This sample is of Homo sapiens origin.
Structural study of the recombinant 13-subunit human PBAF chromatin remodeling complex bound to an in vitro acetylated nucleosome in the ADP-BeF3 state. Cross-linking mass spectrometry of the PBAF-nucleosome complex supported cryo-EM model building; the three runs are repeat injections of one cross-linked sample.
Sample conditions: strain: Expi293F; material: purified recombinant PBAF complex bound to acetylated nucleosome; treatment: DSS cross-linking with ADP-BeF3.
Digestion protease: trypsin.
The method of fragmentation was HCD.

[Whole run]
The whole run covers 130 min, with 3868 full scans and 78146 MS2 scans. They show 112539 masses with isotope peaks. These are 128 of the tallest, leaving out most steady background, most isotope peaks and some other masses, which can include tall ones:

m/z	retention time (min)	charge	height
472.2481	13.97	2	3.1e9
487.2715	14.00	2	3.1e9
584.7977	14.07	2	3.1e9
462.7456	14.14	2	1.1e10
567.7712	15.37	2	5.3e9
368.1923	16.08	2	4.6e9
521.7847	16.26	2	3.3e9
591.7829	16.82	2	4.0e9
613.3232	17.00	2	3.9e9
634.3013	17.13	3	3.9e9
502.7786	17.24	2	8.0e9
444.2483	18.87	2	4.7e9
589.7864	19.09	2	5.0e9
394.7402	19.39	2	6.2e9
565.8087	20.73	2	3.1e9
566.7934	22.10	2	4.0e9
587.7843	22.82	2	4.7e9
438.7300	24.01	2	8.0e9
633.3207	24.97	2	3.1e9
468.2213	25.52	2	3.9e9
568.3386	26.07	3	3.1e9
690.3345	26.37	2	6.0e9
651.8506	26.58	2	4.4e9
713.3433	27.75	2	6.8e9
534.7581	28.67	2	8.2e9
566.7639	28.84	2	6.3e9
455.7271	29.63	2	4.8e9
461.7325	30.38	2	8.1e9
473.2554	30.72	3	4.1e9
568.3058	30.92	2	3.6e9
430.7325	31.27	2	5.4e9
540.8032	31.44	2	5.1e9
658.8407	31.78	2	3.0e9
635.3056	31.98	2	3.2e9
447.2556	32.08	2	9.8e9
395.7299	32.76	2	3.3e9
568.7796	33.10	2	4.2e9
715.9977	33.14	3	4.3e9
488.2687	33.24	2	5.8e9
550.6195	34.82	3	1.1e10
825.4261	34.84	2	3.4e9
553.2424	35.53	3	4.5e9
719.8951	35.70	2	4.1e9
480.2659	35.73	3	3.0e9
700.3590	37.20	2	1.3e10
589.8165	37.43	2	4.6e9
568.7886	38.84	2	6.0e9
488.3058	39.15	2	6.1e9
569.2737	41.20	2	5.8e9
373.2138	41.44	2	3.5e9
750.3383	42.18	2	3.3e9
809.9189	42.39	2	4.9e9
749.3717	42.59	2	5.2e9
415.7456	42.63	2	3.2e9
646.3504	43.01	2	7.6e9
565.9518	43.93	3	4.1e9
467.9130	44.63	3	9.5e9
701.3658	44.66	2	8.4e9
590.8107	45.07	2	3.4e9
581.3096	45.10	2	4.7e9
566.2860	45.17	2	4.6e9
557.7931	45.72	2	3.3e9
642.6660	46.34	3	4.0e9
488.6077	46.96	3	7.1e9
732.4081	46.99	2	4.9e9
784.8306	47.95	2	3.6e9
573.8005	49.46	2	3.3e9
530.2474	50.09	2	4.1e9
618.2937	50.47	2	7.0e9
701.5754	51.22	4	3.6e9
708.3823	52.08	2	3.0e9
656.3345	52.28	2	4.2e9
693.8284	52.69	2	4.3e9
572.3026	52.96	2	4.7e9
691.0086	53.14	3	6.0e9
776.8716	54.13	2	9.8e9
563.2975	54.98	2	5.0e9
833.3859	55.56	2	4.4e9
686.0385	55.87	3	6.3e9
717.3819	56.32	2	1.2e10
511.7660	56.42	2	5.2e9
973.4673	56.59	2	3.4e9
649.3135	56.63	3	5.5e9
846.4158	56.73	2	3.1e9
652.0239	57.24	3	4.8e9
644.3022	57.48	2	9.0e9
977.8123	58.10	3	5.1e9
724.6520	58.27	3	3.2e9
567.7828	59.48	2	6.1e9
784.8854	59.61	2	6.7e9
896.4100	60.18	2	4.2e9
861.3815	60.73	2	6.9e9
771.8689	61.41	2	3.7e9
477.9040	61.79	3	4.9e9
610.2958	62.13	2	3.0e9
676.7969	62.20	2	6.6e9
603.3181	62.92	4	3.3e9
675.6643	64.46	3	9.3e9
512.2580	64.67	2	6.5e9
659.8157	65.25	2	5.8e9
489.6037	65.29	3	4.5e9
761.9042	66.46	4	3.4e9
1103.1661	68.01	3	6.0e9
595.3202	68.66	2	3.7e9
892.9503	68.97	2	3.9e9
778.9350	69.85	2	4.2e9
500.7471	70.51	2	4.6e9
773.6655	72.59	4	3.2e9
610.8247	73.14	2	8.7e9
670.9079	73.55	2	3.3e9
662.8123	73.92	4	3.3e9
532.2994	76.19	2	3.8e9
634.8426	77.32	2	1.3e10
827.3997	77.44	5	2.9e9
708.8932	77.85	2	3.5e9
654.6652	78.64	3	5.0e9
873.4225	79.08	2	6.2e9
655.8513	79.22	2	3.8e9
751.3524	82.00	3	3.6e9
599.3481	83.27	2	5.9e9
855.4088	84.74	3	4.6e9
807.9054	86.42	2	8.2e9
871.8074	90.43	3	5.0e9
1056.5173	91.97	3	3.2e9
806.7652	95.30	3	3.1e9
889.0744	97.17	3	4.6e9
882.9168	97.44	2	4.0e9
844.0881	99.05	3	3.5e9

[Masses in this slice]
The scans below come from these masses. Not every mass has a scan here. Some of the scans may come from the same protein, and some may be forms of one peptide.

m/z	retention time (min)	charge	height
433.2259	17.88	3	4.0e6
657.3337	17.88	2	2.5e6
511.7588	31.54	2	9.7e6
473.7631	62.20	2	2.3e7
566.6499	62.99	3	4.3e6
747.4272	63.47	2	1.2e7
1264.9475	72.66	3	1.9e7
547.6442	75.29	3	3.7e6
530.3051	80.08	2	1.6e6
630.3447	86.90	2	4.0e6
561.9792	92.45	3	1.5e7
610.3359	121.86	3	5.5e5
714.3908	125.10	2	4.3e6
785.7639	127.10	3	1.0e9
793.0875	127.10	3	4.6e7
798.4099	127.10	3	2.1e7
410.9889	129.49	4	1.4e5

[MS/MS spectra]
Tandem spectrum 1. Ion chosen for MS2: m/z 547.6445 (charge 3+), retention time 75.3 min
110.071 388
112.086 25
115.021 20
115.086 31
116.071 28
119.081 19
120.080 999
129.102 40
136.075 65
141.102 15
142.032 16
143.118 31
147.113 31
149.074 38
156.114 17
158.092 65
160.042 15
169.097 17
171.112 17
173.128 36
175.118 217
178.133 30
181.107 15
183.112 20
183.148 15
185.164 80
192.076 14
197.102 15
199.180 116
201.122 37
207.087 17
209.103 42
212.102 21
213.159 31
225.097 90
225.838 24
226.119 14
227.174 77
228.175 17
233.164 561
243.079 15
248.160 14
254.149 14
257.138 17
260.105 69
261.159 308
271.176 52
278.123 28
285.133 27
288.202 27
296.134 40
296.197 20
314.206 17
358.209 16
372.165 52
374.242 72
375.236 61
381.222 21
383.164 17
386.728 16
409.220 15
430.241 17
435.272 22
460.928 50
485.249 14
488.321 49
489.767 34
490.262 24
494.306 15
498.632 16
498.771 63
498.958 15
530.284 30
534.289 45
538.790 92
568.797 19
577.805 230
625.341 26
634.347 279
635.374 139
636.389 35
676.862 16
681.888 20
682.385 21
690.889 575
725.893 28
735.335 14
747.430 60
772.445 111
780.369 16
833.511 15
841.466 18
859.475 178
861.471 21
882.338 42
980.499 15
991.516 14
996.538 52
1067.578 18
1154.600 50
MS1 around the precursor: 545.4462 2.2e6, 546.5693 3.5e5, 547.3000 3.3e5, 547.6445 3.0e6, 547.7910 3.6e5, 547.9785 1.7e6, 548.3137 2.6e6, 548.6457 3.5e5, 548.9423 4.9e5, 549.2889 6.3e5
Putative peptide: FLLLSAHSHFISLR (prob. 99%)
From: AT-rich interactive domain-containing protein 2 (ARID2, Q68CP9)
What each peak is:
y1 175.118
y2 288.202
y3 375.236
y4 488.321
y6 772.445
y6++ 386.728
y7 859.475
y7++ 430.241
y8 996.538
y8++ 498.771
y9 1067.578
y9++ 534.289
y10 1154.600
y10++ 577.805
y11++ 634.347
y12++ 690.889
y12+++ 460.928
y13++ 747.430
b2 261.159
b3 374.242
y1-NH3 158.092
y2-NH3 271.176
y3-NH3 358.209
y7-H2O 841.466
y8-H2O++ 489.767
y8-NH3++ 490.262
y10-H2O++ 568.797
y11-H2O++ 625.341
y12-H2O++ 681.888
a2 233.164
int LS-CO 173.128
int AH-CO 181.107
int LS-H2O 183.112
int HS-CO 197.102
int LL-CO 199.180
int LS 201.122
int HS-H2O 207.087
int AH 209.103
int HS 225.097
int LL 227.174
int HF-CO 257.138
int SAH-H2O 278.123
int HF 285.133
int SAH 296.134
int LLS-H2O 296.197
int LLS 314.206
int SHF 372.165
int SAHS 383.164
int LSAH 409.220
int SHFI 485.249
imm(H) 110.071
imm(R-NH3) 112.086
imm(F) 120.080
y12-H2O++ iso1 682.385

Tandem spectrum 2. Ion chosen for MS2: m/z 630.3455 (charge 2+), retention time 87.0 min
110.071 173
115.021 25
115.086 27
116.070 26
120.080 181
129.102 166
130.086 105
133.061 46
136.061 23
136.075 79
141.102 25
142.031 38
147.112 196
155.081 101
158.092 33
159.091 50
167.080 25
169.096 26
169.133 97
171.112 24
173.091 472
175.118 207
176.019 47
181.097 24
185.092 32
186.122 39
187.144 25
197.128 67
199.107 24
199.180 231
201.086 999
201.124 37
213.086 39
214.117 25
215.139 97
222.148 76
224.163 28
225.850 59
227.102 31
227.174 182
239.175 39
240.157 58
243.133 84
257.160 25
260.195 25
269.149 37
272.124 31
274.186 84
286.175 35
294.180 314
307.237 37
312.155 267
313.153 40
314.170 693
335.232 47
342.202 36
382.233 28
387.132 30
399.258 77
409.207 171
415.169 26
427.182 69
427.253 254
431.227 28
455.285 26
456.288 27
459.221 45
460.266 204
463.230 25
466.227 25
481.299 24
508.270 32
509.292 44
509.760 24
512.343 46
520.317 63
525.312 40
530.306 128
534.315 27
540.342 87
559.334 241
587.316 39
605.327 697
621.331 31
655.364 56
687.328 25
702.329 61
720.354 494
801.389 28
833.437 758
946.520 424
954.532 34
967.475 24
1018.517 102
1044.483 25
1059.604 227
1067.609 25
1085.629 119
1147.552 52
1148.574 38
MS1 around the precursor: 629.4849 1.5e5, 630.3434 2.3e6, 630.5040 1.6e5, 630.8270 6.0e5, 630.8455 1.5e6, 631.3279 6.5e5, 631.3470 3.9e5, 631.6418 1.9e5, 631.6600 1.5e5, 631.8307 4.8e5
Putative peptide: AELLLDPVDFK (prob. 99%)
From: AT-rich interactive domain-containing protein 2 (ARID2, Q68CP9)
What each peak is:
y1 147.112
y2 294.180
y3 409.207
y4 508.270
y5 605.327
y6 720.354
y7 833.437
y8 946.520
y9 1059.604
y9++ 530.306
b2 201.086
b3 314.170
b4 427.253
b5 540.342
b6 655.364
y1-H2O 129.102
y1-NH3 130.086
y5-H2O 587.316
a2 173.091
a3 286.175
a4 399.258
a5 512.343
int PV-CO 169.133
int DP-CO 185.092
int PV 197.128
int LL-CO 199.180
int DP 213.086
int EL-CO 215.139
int LL 227.174
int EL 243.133
int DPV 312.155
int LLD 342.202
int DPVD 427.182
int LLLD 455.285
int PVDF 459.221
imm(F) 120.080

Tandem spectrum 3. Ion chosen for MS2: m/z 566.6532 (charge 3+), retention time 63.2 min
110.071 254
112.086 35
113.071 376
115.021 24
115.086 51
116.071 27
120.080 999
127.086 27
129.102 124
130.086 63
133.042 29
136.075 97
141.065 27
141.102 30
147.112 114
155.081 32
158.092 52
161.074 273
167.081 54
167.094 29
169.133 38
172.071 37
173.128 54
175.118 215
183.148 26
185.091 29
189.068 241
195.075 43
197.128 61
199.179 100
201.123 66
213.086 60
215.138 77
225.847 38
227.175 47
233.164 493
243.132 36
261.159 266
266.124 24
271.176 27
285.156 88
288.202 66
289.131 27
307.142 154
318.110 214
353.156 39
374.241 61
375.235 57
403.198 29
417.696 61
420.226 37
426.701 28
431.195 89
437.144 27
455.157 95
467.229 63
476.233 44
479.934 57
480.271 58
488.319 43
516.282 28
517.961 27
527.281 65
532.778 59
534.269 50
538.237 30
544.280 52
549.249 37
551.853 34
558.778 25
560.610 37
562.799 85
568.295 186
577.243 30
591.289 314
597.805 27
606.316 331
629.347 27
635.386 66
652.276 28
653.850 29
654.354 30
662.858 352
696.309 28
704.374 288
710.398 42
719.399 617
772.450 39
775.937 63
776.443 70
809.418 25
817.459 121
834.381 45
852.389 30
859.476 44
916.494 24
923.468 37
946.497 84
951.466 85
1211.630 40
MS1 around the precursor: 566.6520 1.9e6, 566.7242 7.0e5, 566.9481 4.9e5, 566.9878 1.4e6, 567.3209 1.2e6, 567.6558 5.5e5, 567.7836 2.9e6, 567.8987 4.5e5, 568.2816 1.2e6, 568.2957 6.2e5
Relative to scan 1, the neutral mass is about 57.03 Da heavier. Recurring here: that scan's b2, b3, y1, y2, y3, y4, y6 and y7. Shifted by that mass, divided by the ion's charge: that scan's y8++ to 527.281, y9++ to 562.799, y10 to 1211.630, y10++ to 606.316, y11++ to 662.858.
Putative peptide: FLLLSAH(cam)SHFISLR (prob. 70%); something unlisted (prob. 30%)
From: AT-rich interactive domain-containing protein 2 (ARID2, Q68CP9), if the peptide is right
What each peak is:
y1 175.118
y2 288.202
y3 375.235
y4 488.319
y5 635.386
y6 772.450
y7 859.476
y8++ 527.281
y9++ 562.799
y10 1211.630
y10++ 606.316
y11++ 662.858
y12++ 719.399
y12+++ 479.934
y13++ 775.937
b2 261.159
b3 374.241
y1-NH3 158.092
y2-NH3 271.176
y10-NH3++ 597.805
y11-H2O++ 653.850
y12-H2O++ 710.398
a2 233.164
int LS-CO 173.128
int LL-CO 199.179
int LS 201.123
int LL 227.175
int AH(cam) 266.124
int SAH(cam) 353.156
imm(H) 110.071
imm(R-NH3) 112.086
imm(F) 120.080
y12+++ iso1 480.271
y11-H2O++ iso1 654.354
y13++ iso1 776.443

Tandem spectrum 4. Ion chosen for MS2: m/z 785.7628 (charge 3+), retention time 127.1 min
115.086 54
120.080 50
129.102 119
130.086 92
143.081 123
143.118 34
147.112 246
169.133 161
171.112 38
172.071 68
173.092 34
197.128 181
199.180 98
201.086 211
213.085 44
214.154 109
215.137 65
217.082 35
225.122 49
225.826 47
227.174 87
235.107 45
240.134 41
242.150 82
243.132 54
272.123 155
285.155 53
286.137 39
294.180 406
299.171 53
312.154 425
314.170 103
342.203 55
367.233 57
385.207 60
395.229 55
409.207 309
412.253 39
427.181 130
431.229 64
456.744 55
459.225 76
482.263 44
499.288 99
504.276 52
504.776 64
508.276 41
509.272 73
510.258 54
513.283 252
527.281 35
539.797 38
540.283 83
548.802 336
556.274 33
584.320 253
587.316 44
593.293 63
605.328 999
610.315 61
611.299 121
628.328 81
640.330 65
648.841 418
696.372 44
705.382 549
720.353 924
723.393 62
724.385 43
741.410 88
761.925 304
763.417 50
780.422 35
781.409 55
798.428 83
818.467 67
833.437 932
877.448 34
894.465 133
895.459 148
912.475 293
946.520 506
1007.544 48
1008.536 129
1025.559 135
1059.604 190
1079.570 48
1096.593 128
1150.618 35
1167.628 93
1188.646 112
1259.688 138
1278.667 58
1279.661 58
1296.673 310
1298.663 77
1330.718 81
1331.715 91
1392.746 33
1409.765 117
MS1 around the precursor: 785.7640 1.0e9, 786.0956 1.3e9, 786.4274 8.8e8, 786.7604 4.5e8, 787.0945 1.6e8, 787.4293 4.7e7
Against scan 2, this peptide measures about 1095.59 Da heavier. Shared peaks include scan 2's y2, y3, y4, y5, y6, y7, y8 and y9. Shifted by that mass: scan 2's b2 to 1296.673 (b13 here), b3 to 1409.765 (b14 here).
Putative peptide: QLGLDTLGNIAAELLLDPVDFK (prob. 99%)
From: AT-rich interactive domain-containing protein 2 (ARID2, Q68CP9)
What each peak is:
y1 147.112
y2 294.180
y3 409.207
y4 508.276
y5 605.328
y6 720.353
y7 833.437
y8 946.520
y9 1059.604
y10 1188.646
y11 1259.688
y12 1330.718
y20+++ 705.382
b2 242.150
b3 299.171
b4 412.253
b5 527.281
b6 628.328
b7 741.410
b8 798.428
b9 912.475
b10 1025.559
b11 1096.593
b12 1167.628
b13 1296.673
b14 1409.765
y1-H2O 129.102
y1-NH3 130.086
y5-H2O 587.316
b2-NH3 225.122
b4-NH3 395.229
b5-H2O 509.272
b5-NH3 510.258
b6-H2O 610.315
b6-NH3 611.299
b7-NH3 724.385
b8-H2O 780.422
b8-NH3 781.409
b9-H2O 894.465
b10-H2O 1007.544
b10-NH3 1008.536
b11-NH3 1079.570
b13-H2O 1278.667
a2 214.154
a5 499.288
int AA-CO 115.086
int AA 143.081
int LG-CO 143.118
int PV-CO 169.133
int LG 171.112
int GN 172.071
int AE-CO 173.092
int PV 197.128
int LL-CO 199.180
int AE 201.086
int DP 213.085
int TL 215.137
int DT 217.082
int LL 227.174
int EL 243.132
int AAE 272.123
int LGN 285.155
int GLD 286.137
int DPV 312.154
int AEL 314.170
int LLD 342.203
int IAAE 385.207
int DPVD 427.181
int PVDF 459.225
imm(F) 120.080
b13-H2O iso1 1279.661
y12 iso1 1331.715

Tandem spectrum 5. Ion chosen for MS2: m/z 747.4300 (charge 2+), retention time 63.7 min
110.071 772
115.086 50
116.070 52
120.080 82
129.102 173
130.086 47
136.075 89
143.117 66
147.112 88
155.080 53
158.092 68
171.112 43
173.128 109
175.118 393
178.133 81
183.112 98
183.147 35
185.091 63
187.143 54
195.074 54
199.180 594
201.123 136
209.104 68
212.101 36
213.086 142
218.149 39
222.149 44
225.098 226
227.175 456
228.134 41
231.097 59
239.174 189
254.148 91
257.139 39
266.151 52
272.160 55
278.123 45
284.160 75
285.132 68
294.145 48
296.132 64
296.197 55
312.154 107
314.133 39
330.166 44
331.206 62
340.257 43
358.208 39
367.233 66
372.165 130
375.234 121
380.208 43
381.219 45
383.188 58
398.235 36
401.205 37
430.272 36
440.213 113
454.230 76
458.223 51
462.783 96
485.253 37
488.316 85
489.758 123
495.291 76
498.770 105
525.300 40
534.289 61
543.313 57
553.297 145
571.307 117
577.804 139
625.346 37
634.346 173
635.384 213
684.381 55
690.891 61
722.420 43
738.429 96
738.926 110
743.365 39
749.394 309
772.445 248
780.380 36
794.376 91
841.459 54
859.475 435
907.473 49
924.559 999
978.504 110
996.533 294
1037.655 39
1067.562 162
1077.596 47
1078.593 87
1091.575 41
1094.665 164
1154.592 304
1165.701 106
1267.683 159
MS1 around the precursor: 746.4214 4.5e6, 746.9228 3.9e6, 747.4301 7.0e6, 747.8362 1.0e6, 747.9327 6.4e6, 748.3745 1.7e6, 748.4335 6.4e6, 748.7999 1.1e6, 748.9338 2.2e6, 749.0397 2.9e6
Compared with scan 1, this peptide measures about 147.07 Da lighter. Shared peaks include scan 1's y8, y8++, y9, y9++, y10, y10++, y11++ and y12++. Moved by the same mass: that scan's b3 to 227.175 (b2 here).
Putative peptide: LLLSAHSHFISLR (prob. 99%)
From: AT-rich interactive domain-containing protein 2 (ARID2, Q68CP9)
What each peak is:
y1 175.118
y3 375.234
y4 488.316
y6 772.445
y8 996.533
y8++ 498.770
y9 1067.562
y9++ 534.289
y10 1154.592
y10++ 577.804
y11 1267.683
y11++ 634.346
y12++ 690.891
b2 227.175
b3 340.257
b6 635.384
b7 722.420
b8 859.475
y1-NH3 158.092
y3-NH3 358.208
y11-H2O++ 625.346
b8-H2O 841.459
a2 199.180
precursor-H2O++ 738.429
int LS-CO 173.128
int LS-H2O 183.112
int LS 201.123
int AH 209.104
int HS 225.098
int LSA-H2O 254.148
int HF-CO 257.139
int LSA 272.160
int SAH-H2O 278.123
int HF 285.132
int SAH 296.132
int SHF 372.165
imm(H) 110.071
imm(F) 120.080
precursor-H2O++ iso1 738.926

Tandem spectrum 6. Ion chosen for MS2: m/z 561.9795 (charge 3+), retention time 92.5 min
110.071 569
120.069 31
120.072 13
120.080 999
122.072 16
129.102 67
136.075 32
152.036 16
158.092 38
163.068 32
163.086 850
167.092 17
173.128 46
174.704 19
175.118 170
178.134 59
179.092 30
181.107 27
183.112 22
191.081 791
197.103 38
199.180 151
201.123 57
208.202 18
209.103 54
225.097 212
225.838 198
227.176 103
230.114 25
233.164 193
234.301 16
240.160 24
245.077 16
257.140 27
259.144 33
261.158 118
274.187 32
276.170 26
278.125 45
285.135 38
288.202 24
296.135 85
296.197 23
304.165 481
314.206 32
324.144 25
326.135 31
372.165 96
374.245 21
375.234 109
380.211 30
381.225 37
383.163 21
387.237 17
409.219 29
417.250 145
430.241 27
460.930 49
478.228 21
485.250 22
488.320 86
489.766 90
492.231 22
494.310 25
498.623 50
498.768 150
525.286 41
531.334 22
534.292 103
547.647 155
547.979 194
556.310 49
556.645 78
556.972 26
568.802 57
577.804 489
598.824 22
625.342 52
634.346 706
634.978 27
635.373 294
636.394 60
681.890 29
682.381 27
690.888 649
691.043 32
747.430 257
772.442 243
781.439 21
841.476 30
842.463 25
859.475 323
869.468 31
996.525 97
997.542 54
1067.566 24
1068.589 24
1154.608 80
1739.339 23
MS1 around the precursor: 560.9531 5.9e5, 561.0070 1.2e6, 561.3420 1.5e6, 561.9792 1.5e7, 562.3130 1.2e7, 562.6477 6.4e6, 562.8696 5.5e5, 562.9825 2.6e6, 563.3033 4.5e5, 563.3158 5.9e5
Compared with scan 1, the neutral mass is about 43.01 Da heavier. The peaks in common include that scan's y9, y9++, y10, y10++, y11++, y12++, y12+++ and y13++. Moved by the same mass: that scan's b2 to 304.165, b3 to 417.250.
Putative peptide: (carb)-FLLLSAHSHFISLR (prob. 90%)
From: AT-rich interactive domain-containing protein 2 (ARID2, Q68CP9)
What each peak is:
y1 175.118
y2 288.202
y3 375.234
y4 488.320
y6 772.442
y7 859.475
y7++ 430.241
y8 996.525
y8++ 498.768
y9 1067.566
y9++ 534.292
y10 1154.608
y10++ 577.804
y11++ 634.346
y12++ 690.888
y12+++ 460.930
y13++ 747.430
y13+++ 498.623
b1 191.081
b2 304.165
b3 417.250
y1-NH3 158.092
y8-H2O++ 489.766
y10-H2O++ 568.802
y11-H2O++ 625.342
y12-H2O++ 681.890
y12-NH3++ 682.381
a1 163.086
a2 276.170
precursor-NH3+++ 556.310
precursor++ 842.463
int LS-CO 173.128
int AH-CO 181.107
int LS-H2O 183.112
int HS-CO 197.103
int LL-CO 199.180
int LS 201.123
int AH 209.103
int HS 225.097
int LL 227.176
int FI-CO 233.164
int HF-CO 257.140
int FI 261.158
int SAH-H2O 278.125
int HF 285.135
int SAH 296.135
int LLS-H2O 296.197
int LLS 314.206
int SHF 372.165
int SAHS 383.163
int LSAH 409.219
int SHFI 485.250
imm(H) 110.071
imm(F) 120.080
precursor-NH3+++ iso1 556.645

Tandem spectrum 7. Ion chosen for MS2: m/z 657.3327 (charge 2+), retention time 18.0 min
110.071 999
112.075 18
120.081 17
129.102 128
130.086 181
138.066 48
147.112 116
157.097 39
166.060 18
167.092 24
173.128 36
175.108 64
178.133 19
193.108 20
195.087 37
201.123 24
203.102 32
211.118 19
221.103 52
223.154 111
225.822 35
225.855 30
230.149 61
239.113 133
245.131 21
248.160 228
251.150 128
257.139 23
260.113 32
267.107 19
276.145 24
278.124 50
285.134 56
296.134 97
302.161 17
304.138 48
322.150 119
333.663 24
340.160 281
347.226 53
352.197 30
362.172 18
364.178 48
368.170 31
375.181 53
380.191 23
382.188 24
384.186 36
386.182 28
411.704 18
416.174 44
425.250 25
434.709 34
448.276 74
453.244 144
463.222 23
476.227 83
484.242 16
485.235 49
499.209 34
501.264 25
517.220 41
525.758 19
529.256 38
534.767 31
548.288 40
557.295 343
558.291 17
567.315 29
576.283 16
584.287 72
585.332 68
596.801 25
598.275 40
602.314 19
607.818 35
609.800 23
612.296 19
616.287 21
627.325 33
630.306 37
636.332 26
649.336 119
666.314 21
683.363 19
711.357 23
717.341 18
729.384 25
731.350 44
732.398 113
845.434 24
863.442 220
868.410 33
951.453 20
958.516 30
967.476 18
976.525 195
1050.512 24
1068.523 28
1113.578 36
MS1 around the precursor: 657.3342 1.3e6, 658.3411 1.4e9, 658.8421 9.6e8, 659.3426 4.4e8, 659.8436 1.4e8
Putative peptide: unknown

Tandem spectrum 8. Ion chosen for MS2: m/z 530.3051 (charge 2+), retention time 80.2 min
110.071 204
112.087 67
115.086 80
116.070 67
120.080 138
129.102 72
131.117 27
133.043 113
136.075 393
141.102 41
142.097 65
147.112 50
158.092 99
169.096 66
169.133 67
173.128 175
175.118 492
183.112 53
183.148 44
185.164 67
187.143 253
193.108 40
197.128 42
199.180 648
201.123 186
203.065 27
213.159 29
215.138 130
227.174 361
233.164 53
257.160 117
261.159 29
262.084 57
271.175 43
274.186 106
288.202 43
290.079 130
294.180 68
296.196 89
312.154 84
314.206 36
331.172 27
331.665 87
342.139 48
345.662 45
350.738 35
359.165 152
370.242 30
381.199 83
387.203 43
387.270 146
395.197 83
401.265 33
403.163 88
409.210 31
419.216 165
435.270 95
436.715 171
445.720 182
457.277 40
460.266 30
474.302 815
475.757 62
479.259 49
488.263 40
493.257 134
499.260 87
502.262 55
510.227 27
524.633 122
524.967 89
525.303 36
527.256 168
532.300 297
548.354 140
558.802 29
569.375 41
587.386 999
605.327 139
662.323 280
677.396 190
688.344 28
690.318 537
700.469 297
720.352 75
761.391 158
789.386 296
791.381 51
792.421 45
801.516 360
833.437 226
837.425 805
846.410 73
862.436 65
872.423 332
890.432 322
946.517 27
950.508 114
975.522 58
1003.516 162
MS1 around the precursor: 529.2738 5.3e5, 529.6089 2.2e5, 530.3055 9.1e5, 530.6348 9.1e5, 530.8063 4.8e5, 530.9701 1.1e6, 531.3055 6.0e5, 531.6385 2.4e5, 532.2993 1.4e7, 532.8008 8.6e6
Compared with scan 2, the neutral mass is about 200.08 Da lighter. Recurring here: that scan's y1, y2, y3, y5, y6, y7 and y8. Shifted by that mass: that scan's b4 to 227.174 (b2 here).
Putative peptide: LLLDPVDFK (prob. 90%)
From: AT-rich interactive domain-containing protein 2 (ARID2, Q68CP9)
What each peak is:
y1 147.112
y2 294.180
y3 409.210
y5 605.327
y6 720.352
y7 833.437
y8 946.517
b2 227.174
y1-H2O 129.102
a2 199.180
imm(F) 120.080

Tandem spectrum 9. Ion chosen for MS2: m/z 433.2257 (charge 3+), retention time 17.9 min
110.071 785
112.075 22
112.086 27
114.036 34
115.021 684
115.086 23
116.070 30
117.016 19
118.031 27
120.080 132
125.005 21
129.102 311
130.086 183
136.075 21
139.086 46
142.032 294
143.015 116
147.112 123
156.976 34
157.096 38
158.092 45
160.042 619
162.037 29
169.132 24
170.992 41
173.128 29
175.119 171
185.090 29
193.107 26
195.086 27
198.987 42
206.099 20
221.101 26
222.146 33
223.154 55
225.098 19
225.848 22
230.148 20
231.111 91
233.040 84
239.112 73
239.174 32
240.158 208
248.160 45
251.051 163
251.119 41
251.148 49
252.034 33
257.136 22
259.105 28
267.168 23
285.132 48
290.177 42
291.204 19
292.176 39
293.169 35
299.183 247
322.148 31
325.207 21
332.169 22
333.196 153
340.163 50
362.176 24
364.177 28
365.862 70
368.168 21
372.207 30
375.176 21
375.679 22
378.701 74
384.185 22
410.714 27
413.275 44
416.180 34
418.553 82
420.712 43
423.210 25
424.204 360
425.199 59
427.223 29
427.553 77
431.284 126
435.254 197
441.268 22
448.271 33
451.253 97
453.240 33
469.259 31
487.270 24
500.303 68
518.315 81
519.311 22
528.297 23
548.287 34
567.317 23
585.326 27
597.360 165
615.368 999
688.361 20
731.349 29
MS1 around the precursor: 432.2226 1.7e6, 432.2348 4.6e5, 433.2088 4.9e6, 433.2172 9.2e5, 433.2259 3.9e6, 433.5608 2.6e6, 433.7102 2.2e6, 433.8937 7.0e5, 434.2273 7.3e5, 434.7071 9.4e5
Putative peptide: none found

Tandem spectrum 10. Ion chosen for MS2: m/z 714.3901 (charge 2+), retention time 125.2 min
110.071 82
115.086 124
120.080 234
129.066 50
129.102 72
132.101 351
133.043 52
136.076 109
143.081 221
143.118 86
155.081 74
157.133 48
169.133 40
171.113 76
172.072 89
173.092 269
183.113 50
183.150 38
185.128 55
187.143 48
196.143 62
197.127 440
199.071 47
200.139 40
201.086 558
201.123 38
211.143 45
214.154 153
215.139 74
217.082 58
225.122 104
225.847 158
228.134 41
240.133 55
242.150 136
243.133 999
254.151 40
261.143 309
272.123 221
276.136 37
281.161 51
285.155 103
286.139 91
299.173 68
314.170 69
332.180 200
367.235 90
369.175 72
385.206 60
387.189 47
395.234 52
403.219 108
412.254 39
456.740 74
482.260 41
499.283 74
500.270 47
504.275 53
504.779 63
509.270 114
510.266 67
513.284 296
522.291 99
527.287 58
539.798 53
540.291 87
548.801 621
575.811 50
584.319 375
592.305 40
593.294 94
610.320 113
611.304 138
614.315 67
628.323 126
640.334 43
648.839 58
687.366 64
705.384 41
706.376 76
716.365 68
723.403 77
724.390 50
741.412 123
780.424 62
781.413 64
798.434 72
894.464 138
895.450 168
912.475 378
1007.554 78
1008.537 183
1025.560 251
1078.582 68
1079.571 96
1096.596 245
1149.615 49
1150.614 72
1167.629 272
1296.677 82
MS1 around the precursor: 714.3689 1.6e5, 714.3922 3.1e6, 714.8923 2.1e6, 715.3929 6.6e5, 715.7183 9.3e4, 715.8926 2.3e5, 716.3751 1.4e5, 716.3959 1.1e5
Compared with scan 4, this peptide measures about 927.50 Da lighter. Shared peaks include that scan's b6, b7, b8, b9, b10, b11, b12 and b13. Shifted by that mass: that scan's y9 to 132.101 (y1 here), y10 to 261.143 (y2 here), y11 to 332.180 (y3 here), y12 to 403.219 (y4 here).
Putative peptide: QLGLDTLGNIAAEL (prob. 99%)
From: AT-rich interactive domain-containing protein 2 (ARID2, Q68CP9)
What each peak is:
y1 132.101
y2 261.143
y3 332.180
y4 403.219
y7 687.366
b2 242.150
b3 299.173
b4 412.254
b6 628.323
b7 741.412
b8 798.434
b9 912.475
b10 1025.560
b11 1096.596
b12 1167.629
b13 1296.677
y2-H2O 243.133
y3-H2O 314.170
y4-H2O 385.206
b2-NH3 225.122
b3-H2O 281.161
b5-H2O 509.270
b6-H2O 610.320
b6-NH3 611.304
b7-H2O 723.403
b7-NH3 724.390
b8-H2O 780.424
b8-NH3 781.413
b9-H2O 894.464
b9-NH3 895.450
b10-H2O 1007.554
b10-NH3 1008.537
b11-H2O 1078.582
b11-NH3 1079.571
b12-H2O 1149.615
b12-NH3 1150.614
a2 214.154
precursor-H2O++ 705.384
int AA-CO 115.086
int AA 143.081
int LG-CO 143.118
int IA-CO 157.133
int LG 171.113
int GN 172.072
int AE-CO 173.092
int IA 185.128
int TL-CO 187.143
int TL-H2O 197.127
int DT-H2O 199.071
int NI-CO 200.139
int AE 201.086
int TL 215.139
int DT 217.082
int NI 228.134
int AAE 272.123
int LGN 285.155
int GLD 286.139
int GLDT 387.189

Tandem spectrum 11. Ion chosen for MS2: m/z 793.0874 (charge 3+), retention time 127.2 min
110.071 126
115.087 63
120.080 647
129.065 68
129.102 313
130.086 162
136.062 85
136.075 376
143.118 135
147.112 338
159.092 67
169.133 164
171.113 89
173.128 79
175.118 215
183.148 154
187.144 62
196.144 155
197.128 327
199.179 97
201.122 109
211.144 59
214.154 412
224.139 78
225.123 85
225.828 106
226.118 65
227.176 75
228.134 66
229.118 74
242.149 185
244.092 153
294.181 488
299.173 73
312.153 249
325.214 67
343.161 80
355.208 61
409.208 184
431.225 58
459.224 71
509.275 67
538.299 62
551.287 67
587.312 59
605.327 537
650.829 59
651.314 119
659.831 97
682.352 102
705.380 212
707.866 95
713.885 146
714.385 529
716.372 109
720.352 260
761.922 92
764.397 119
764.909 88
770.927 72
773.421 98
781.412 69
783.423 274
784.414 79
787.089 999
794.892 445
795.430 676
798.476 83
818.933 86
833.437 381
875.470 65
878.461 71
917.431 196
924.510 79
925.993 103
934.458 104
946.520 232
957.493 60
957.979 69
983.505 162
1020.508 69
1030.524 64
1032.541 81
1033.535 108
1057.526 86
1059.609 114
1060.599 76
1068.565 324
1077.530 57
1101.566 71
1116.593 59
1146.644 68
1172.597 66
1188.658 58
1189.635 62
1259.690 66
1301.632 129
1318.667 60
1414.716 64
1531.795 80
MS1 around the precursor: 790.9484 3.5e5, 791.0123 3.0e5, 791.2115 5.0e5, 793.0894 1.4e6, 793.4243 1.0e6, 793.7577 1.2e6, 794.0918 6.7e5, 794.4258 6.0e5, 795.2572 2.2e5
Putative peptide: no peptide assigned

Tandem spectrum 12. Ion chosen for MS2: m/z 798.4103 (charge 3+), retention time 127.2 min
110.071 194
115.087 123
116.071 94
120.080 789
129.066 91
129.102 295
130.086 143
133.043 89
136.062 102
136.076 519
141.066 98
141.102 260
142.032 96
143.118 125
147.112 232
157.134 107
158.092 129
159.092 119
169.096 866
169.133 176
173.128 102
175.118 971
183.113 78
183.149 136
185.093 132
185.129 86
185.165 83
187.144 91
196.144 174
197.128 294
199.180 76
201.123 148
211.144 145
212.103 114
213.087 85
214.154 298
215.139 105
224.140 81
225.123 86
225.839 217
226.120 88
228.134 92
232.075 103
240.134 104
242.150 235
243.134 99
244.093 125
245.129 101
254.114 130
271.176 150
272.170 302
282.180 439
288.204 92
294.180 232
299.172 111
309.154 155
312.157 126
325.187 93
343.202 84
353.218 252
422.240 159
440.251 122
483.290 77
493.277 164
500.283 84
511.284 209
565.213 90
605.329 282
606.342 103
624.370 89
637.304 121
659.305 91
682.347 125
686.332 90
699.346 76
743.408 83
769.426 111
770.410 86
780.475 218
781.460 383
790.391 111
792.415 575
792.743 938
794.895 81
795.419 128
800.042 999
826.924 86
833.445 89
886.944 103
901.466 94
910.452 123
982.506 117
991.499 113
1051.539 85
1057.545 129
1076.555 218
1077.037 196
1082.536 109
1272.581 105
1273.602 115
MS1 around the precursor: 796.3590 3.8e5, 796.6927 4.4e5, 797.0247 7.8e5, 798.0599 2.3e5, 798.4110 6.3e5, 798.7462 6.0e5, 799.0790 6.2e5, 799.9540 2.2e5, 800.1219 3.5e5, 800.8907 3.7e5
Putative peptide: QLGLDTLGNIAAELLLDPVDFK, carrying a calcium ion in place of two protons (+37.947 Da) at an undetermined site (prob. 35%); something unlisted (prob. 65%)
From: AT-rich interactive domain-containing protein 2 (ARID2, Q68CP9), if the peptide is right
What each peak is:
y1 147.112
y2 294.180
y5 605.329
y7 833.445
y15++ 826.924
y18++ 991.499
y20++ 1076.555
b2 242.150
b3 299.172
y1-H2O 129.102
y1-NH3 130.086
y18-H2O++ 982.506
b2-H2O 224.140
b2-NH3 225.123
a2 214.154
a3 271.176
precursor-H2O+++ 792.415
precursor-NH3+++ 792.743
int DPV 312.157
imm(F) 120.080

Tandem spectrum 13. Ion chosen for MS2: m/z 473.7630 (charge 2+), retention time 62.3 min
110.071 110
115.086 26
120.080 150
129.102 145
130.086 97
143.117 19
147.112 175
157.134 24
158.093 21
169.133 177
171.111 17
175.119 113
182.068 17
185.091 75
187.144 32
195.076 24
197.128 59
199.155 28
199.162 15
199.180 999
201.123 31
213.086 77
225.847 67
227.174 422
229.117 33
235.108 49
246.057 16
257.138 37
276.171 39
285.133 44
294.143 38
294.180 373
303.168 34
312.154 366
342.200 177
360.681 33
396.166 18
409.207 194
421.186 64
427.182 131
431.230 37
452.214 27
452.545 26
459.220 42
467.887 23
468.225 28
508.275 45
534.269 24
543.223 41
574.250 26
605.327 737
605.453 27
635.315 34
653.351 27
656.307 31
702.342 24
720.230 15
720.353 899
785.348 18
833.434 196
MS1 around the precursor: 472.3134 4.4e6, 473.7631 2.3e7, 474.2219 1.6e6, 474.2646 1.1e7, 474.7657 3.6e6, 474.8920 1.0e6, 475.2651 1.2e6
Against scan 8, the neutral mass is about 113.08 Da lighter. Recurring here: that scan's b2, y1, y2, y3, y5, y6 and y7.
Putative peptide: LLDPVDFK (prob. 99%)
From: AT-rich interactive domain-containing protein 2 (ARID2, Q68CP9)
What each peak is:
y1 147.112
y2 294.180
y3 409.207
y4 508.275
y5 605.327
y5++ 303.168
y6 720.353
y6++ 360.681
y7 833.434
b2 227.174
b3 342.200
b6 653.351
y1-H2O 129.102
y1-NH3 130.086
y2-H2O 276.171
y6-H2O 702.342
a2 199.180
int PV-CO 169.133
int DP-CO 185.091
int PV 197.128
int LD-CO 201.123
int DP 213.086
int LD 229.117
int DPV 312.154
int DPVD 427.182
int PVDF 459.220
imm(F) 120.080

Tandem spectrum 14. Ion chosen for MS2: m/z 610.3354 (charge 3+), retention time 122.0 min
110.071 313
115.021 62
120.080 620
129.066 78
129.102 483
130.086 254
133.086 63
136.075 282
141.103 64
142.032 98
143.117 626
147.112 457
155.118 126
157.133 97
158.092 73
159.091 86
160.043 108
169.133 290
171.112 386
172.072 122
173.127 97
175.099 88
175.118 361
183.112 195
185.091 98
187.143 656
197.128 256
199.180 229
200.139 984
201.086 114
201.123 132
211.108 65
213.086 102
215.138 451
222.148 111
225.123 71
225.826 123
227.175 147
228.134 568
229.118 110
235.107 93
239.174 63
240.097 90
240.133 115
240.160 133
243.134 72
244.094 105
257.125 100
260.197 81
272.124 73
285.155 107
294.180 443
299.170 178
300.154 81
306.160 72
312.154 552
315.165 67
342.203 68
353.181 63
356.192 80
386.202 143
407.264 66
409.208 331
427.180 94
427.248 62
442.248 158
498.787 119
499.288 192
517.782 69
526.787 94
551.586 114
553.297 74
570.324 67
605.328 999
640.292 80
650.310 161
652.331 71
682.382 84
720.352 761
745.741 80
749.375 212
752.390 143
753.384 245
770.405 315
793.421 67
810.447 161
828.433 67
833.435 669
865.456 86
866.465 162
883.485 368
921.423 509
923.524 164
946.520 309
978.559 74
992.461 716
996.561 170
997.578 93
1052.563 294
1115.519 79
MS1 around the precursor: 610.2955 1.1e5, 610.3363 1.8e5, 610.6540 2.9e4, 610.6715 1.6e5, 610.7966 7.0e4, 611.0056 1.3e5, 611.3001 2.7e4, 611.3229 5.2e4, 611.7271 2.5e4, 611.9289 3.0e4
Relative to scan 4, the neutral mass is about 526.28 Da lighter. The peaks in common include that scan's y1, y2, y3, y5, y6, y7 and y8. Shifted by that mass: that scan's b9 to 386.202 (b4 here), b10 to 499.288 (b5 here), b11 to 570.324 (b6 here), b13 to 770.405 (b8 here), b14 to 883.485 (b9 here).
Putative peptide: TLGNIAAELLLDPVDFK (prob. 99%)
From: AT-rich interactive domain-containing protein 2 (ARID2, Q68CP9)
What each peak is:
y1 147.112
y2 294.180
y3 409.208
y5 605.328
y6 720.352
y7 833.435
y8 946.520
b2 215.138
b4 386.202
b5 499.288
b6 570.324
b8 770.405
b9 883.485
b10 996.561
y1-H2O 129.102
y1-NH3 130.086
b2-H2O 197.128
b6-NH3 553.297
b8-H2O 752.390
b8-NH3 753.384
b9-NH3 866.465
b10-H2O 978.559
a2 187.143
int AAE 272.124
int LGN 285.155
int NIA 299.170
int DPV 312.154
int LLD 342.203
int GNIA 356.192
int DPVD 427.180
imm(F) 120.080

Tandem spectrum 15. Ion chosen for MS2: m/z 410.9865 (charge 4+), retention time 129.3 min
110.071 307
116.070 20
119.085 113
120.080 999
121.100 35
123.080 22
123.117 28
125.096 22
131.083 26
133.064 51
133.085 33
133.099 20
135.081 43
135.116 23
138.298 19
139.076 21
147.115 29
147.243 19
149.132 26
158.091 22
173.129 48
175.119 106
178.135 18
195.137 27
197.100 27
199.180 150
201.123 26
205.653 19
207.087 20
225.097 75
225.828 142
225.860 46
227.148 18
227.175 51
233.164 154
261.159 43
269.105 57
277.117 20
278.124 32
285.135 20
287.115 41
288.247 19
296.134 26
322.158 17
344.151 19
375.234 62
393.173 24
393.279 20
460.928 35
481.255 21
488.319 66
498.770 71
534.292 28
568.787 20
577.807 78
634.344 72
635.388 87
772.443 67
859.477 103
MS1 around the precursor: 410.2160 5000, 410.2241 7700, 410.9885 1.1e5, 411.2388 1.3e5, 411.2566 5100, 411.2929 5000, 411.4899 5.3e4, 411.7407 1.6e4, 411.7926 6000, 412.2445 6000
The same neutral mass as scan 1, in a different charge state, but 54 min later. The peaks in common include that scan's y4, y6, y7, y8++, y9++, y10++, y11++ and y12+++.
Putative peptide: FLLLSAHSHFISLR (prob. 99%)
From: AT-rich interactive domain-containing protein 2 (ARID2, Q68CP9)
What each peak is:
y1 175.119
y3 375.234
y4 488.319
y5 635.388
y6 772.443
y7 859.477
y8++ 498.770
y9++ 534.292
y10++ 577.807
y11++ 634.344
y12+++ 460.928
b2 261.159
y1-NH3 158.091
a2 233.164
int LS-CO 173.129
int LL-CO 199.180
int LS 201.123
int HS-H2O 207.087
int HS 225.097
int LL 227.175
int SAH-H2O 278.124
int HF 285.135
int SAH 296.134
imm(H) 110.071
imm(F) 120.080

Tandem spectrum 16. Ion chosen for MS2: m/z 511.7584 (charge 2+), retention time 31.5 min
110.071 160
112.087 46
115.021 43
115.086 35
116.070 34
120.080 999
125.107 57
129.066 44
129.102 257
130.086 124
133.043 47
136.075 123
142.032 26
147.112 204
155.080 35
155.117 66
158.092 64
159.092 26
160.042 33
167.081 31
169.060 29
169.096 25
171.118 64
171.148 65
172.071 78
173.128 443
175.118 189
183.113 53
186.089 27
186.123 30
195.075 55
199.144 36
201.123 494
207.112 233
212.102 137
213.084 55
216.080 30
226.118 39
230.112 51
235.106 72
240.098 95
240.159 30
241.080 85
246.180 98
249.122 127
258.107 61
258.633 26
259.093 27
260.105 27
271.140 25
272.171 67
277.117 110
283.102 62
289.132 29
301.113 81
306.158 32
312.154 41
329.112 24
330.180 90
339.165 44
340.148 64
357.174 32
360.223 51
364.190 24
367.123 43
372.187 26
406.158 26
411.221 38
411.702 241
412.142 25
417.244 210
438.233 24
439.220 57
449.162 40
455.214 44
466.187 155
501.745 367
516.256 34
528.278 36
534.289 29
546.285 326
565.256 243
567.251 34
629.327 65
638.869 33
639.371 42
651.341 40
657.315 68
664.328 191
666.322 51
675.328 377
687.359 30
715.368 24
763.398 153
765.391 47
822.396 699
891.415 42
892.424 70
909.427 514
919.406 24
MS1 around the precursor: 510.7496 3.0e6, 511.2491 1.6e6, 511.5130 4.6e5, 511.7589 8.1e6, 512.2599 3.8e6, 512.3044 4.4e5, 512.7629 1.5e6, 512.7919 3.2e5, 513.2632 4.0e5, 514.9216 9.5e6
Putative peptide: LSFEEGNVK (prob. 99%)
From: AT-rich interactive domain-containing protein 2 (ARID2, Q68CP9)
What each peak is:
y1 147.112
y2 246.180
y3 360.223
y4 417.244
y5 546.285
y6 675.328
y7 822.396
y7++ 411.702
y8 909.427
y8++ 455.214
b2 201.123
y1-H2O 129.102
y1-NH3 130.086
y5-H2O 528.278
y6-H2O 657.315
y8-H2O 891.415
b2-H2O 183.113
b3-H2O 330.180
a2 173.128
int GN 172.071
int SF-CO 207.112
int SF 235.106
int EE-H2O 241.080
int FE-CO 249.122
int EE 259.093
int GNV 271.140
int FE 277.117
int EGN-H2O 283.102
int EGN 301.113
int FEE 406.158
imm(F) 120.080

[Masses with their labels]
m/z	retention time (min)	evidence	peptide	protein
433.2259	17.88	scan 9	not assigned	-
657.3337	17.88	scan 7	not assigned	-
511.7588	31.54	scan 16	LSFEEGNVK	ARID2
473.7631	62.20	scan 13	LLDPVDFK	ARID2
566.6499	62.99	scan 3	FLLLSAH(cam)SHFISLR (uncertain)	ARID2, if the peptide is right
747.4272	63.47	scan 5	LLLSAHSHFISLR	ARID2
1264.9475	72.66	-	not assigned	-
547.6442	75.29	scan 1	FLLLSAHSHFISLR	ARID2
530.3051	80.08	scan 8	LLLDPVDFK	ARID2
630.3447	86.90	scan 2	AELLLDPVDFK	ARID2
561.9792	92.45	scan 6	(carb)-FLLLSAHSHFISLR	ARID2
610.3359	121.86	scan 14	TLGNIAAELLLDPVDFK	ARID2
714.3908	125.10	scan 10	QLGLDTLGNIAAEL	ARID2
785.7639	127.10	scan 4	QLGLDTLGNIAAELLLDPVDFK	ARID2
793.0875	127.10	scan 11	not assigned	-
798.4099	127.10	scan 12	QLGLDTLGNIAAELLLDPVDFK, carrying a calcium ion in place of two protons (+37.947 Da) at an undetermined site (only a guess)	ARID2, if the peptide is right
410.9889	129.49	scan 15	FLLLSAHSHFISLR	ARID2

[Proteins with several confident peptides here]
- Scans 1, 2, 4, 5, 6, 8, 10, 13, 14, 15 and 16: 9 peptides of AT-rich interactive domain-containing protein 2 (ARID2, Q68CP9). These scans cover residues 296-304 and 315-350 of its 1835 residues. Scans 3 and 12 may belong here too.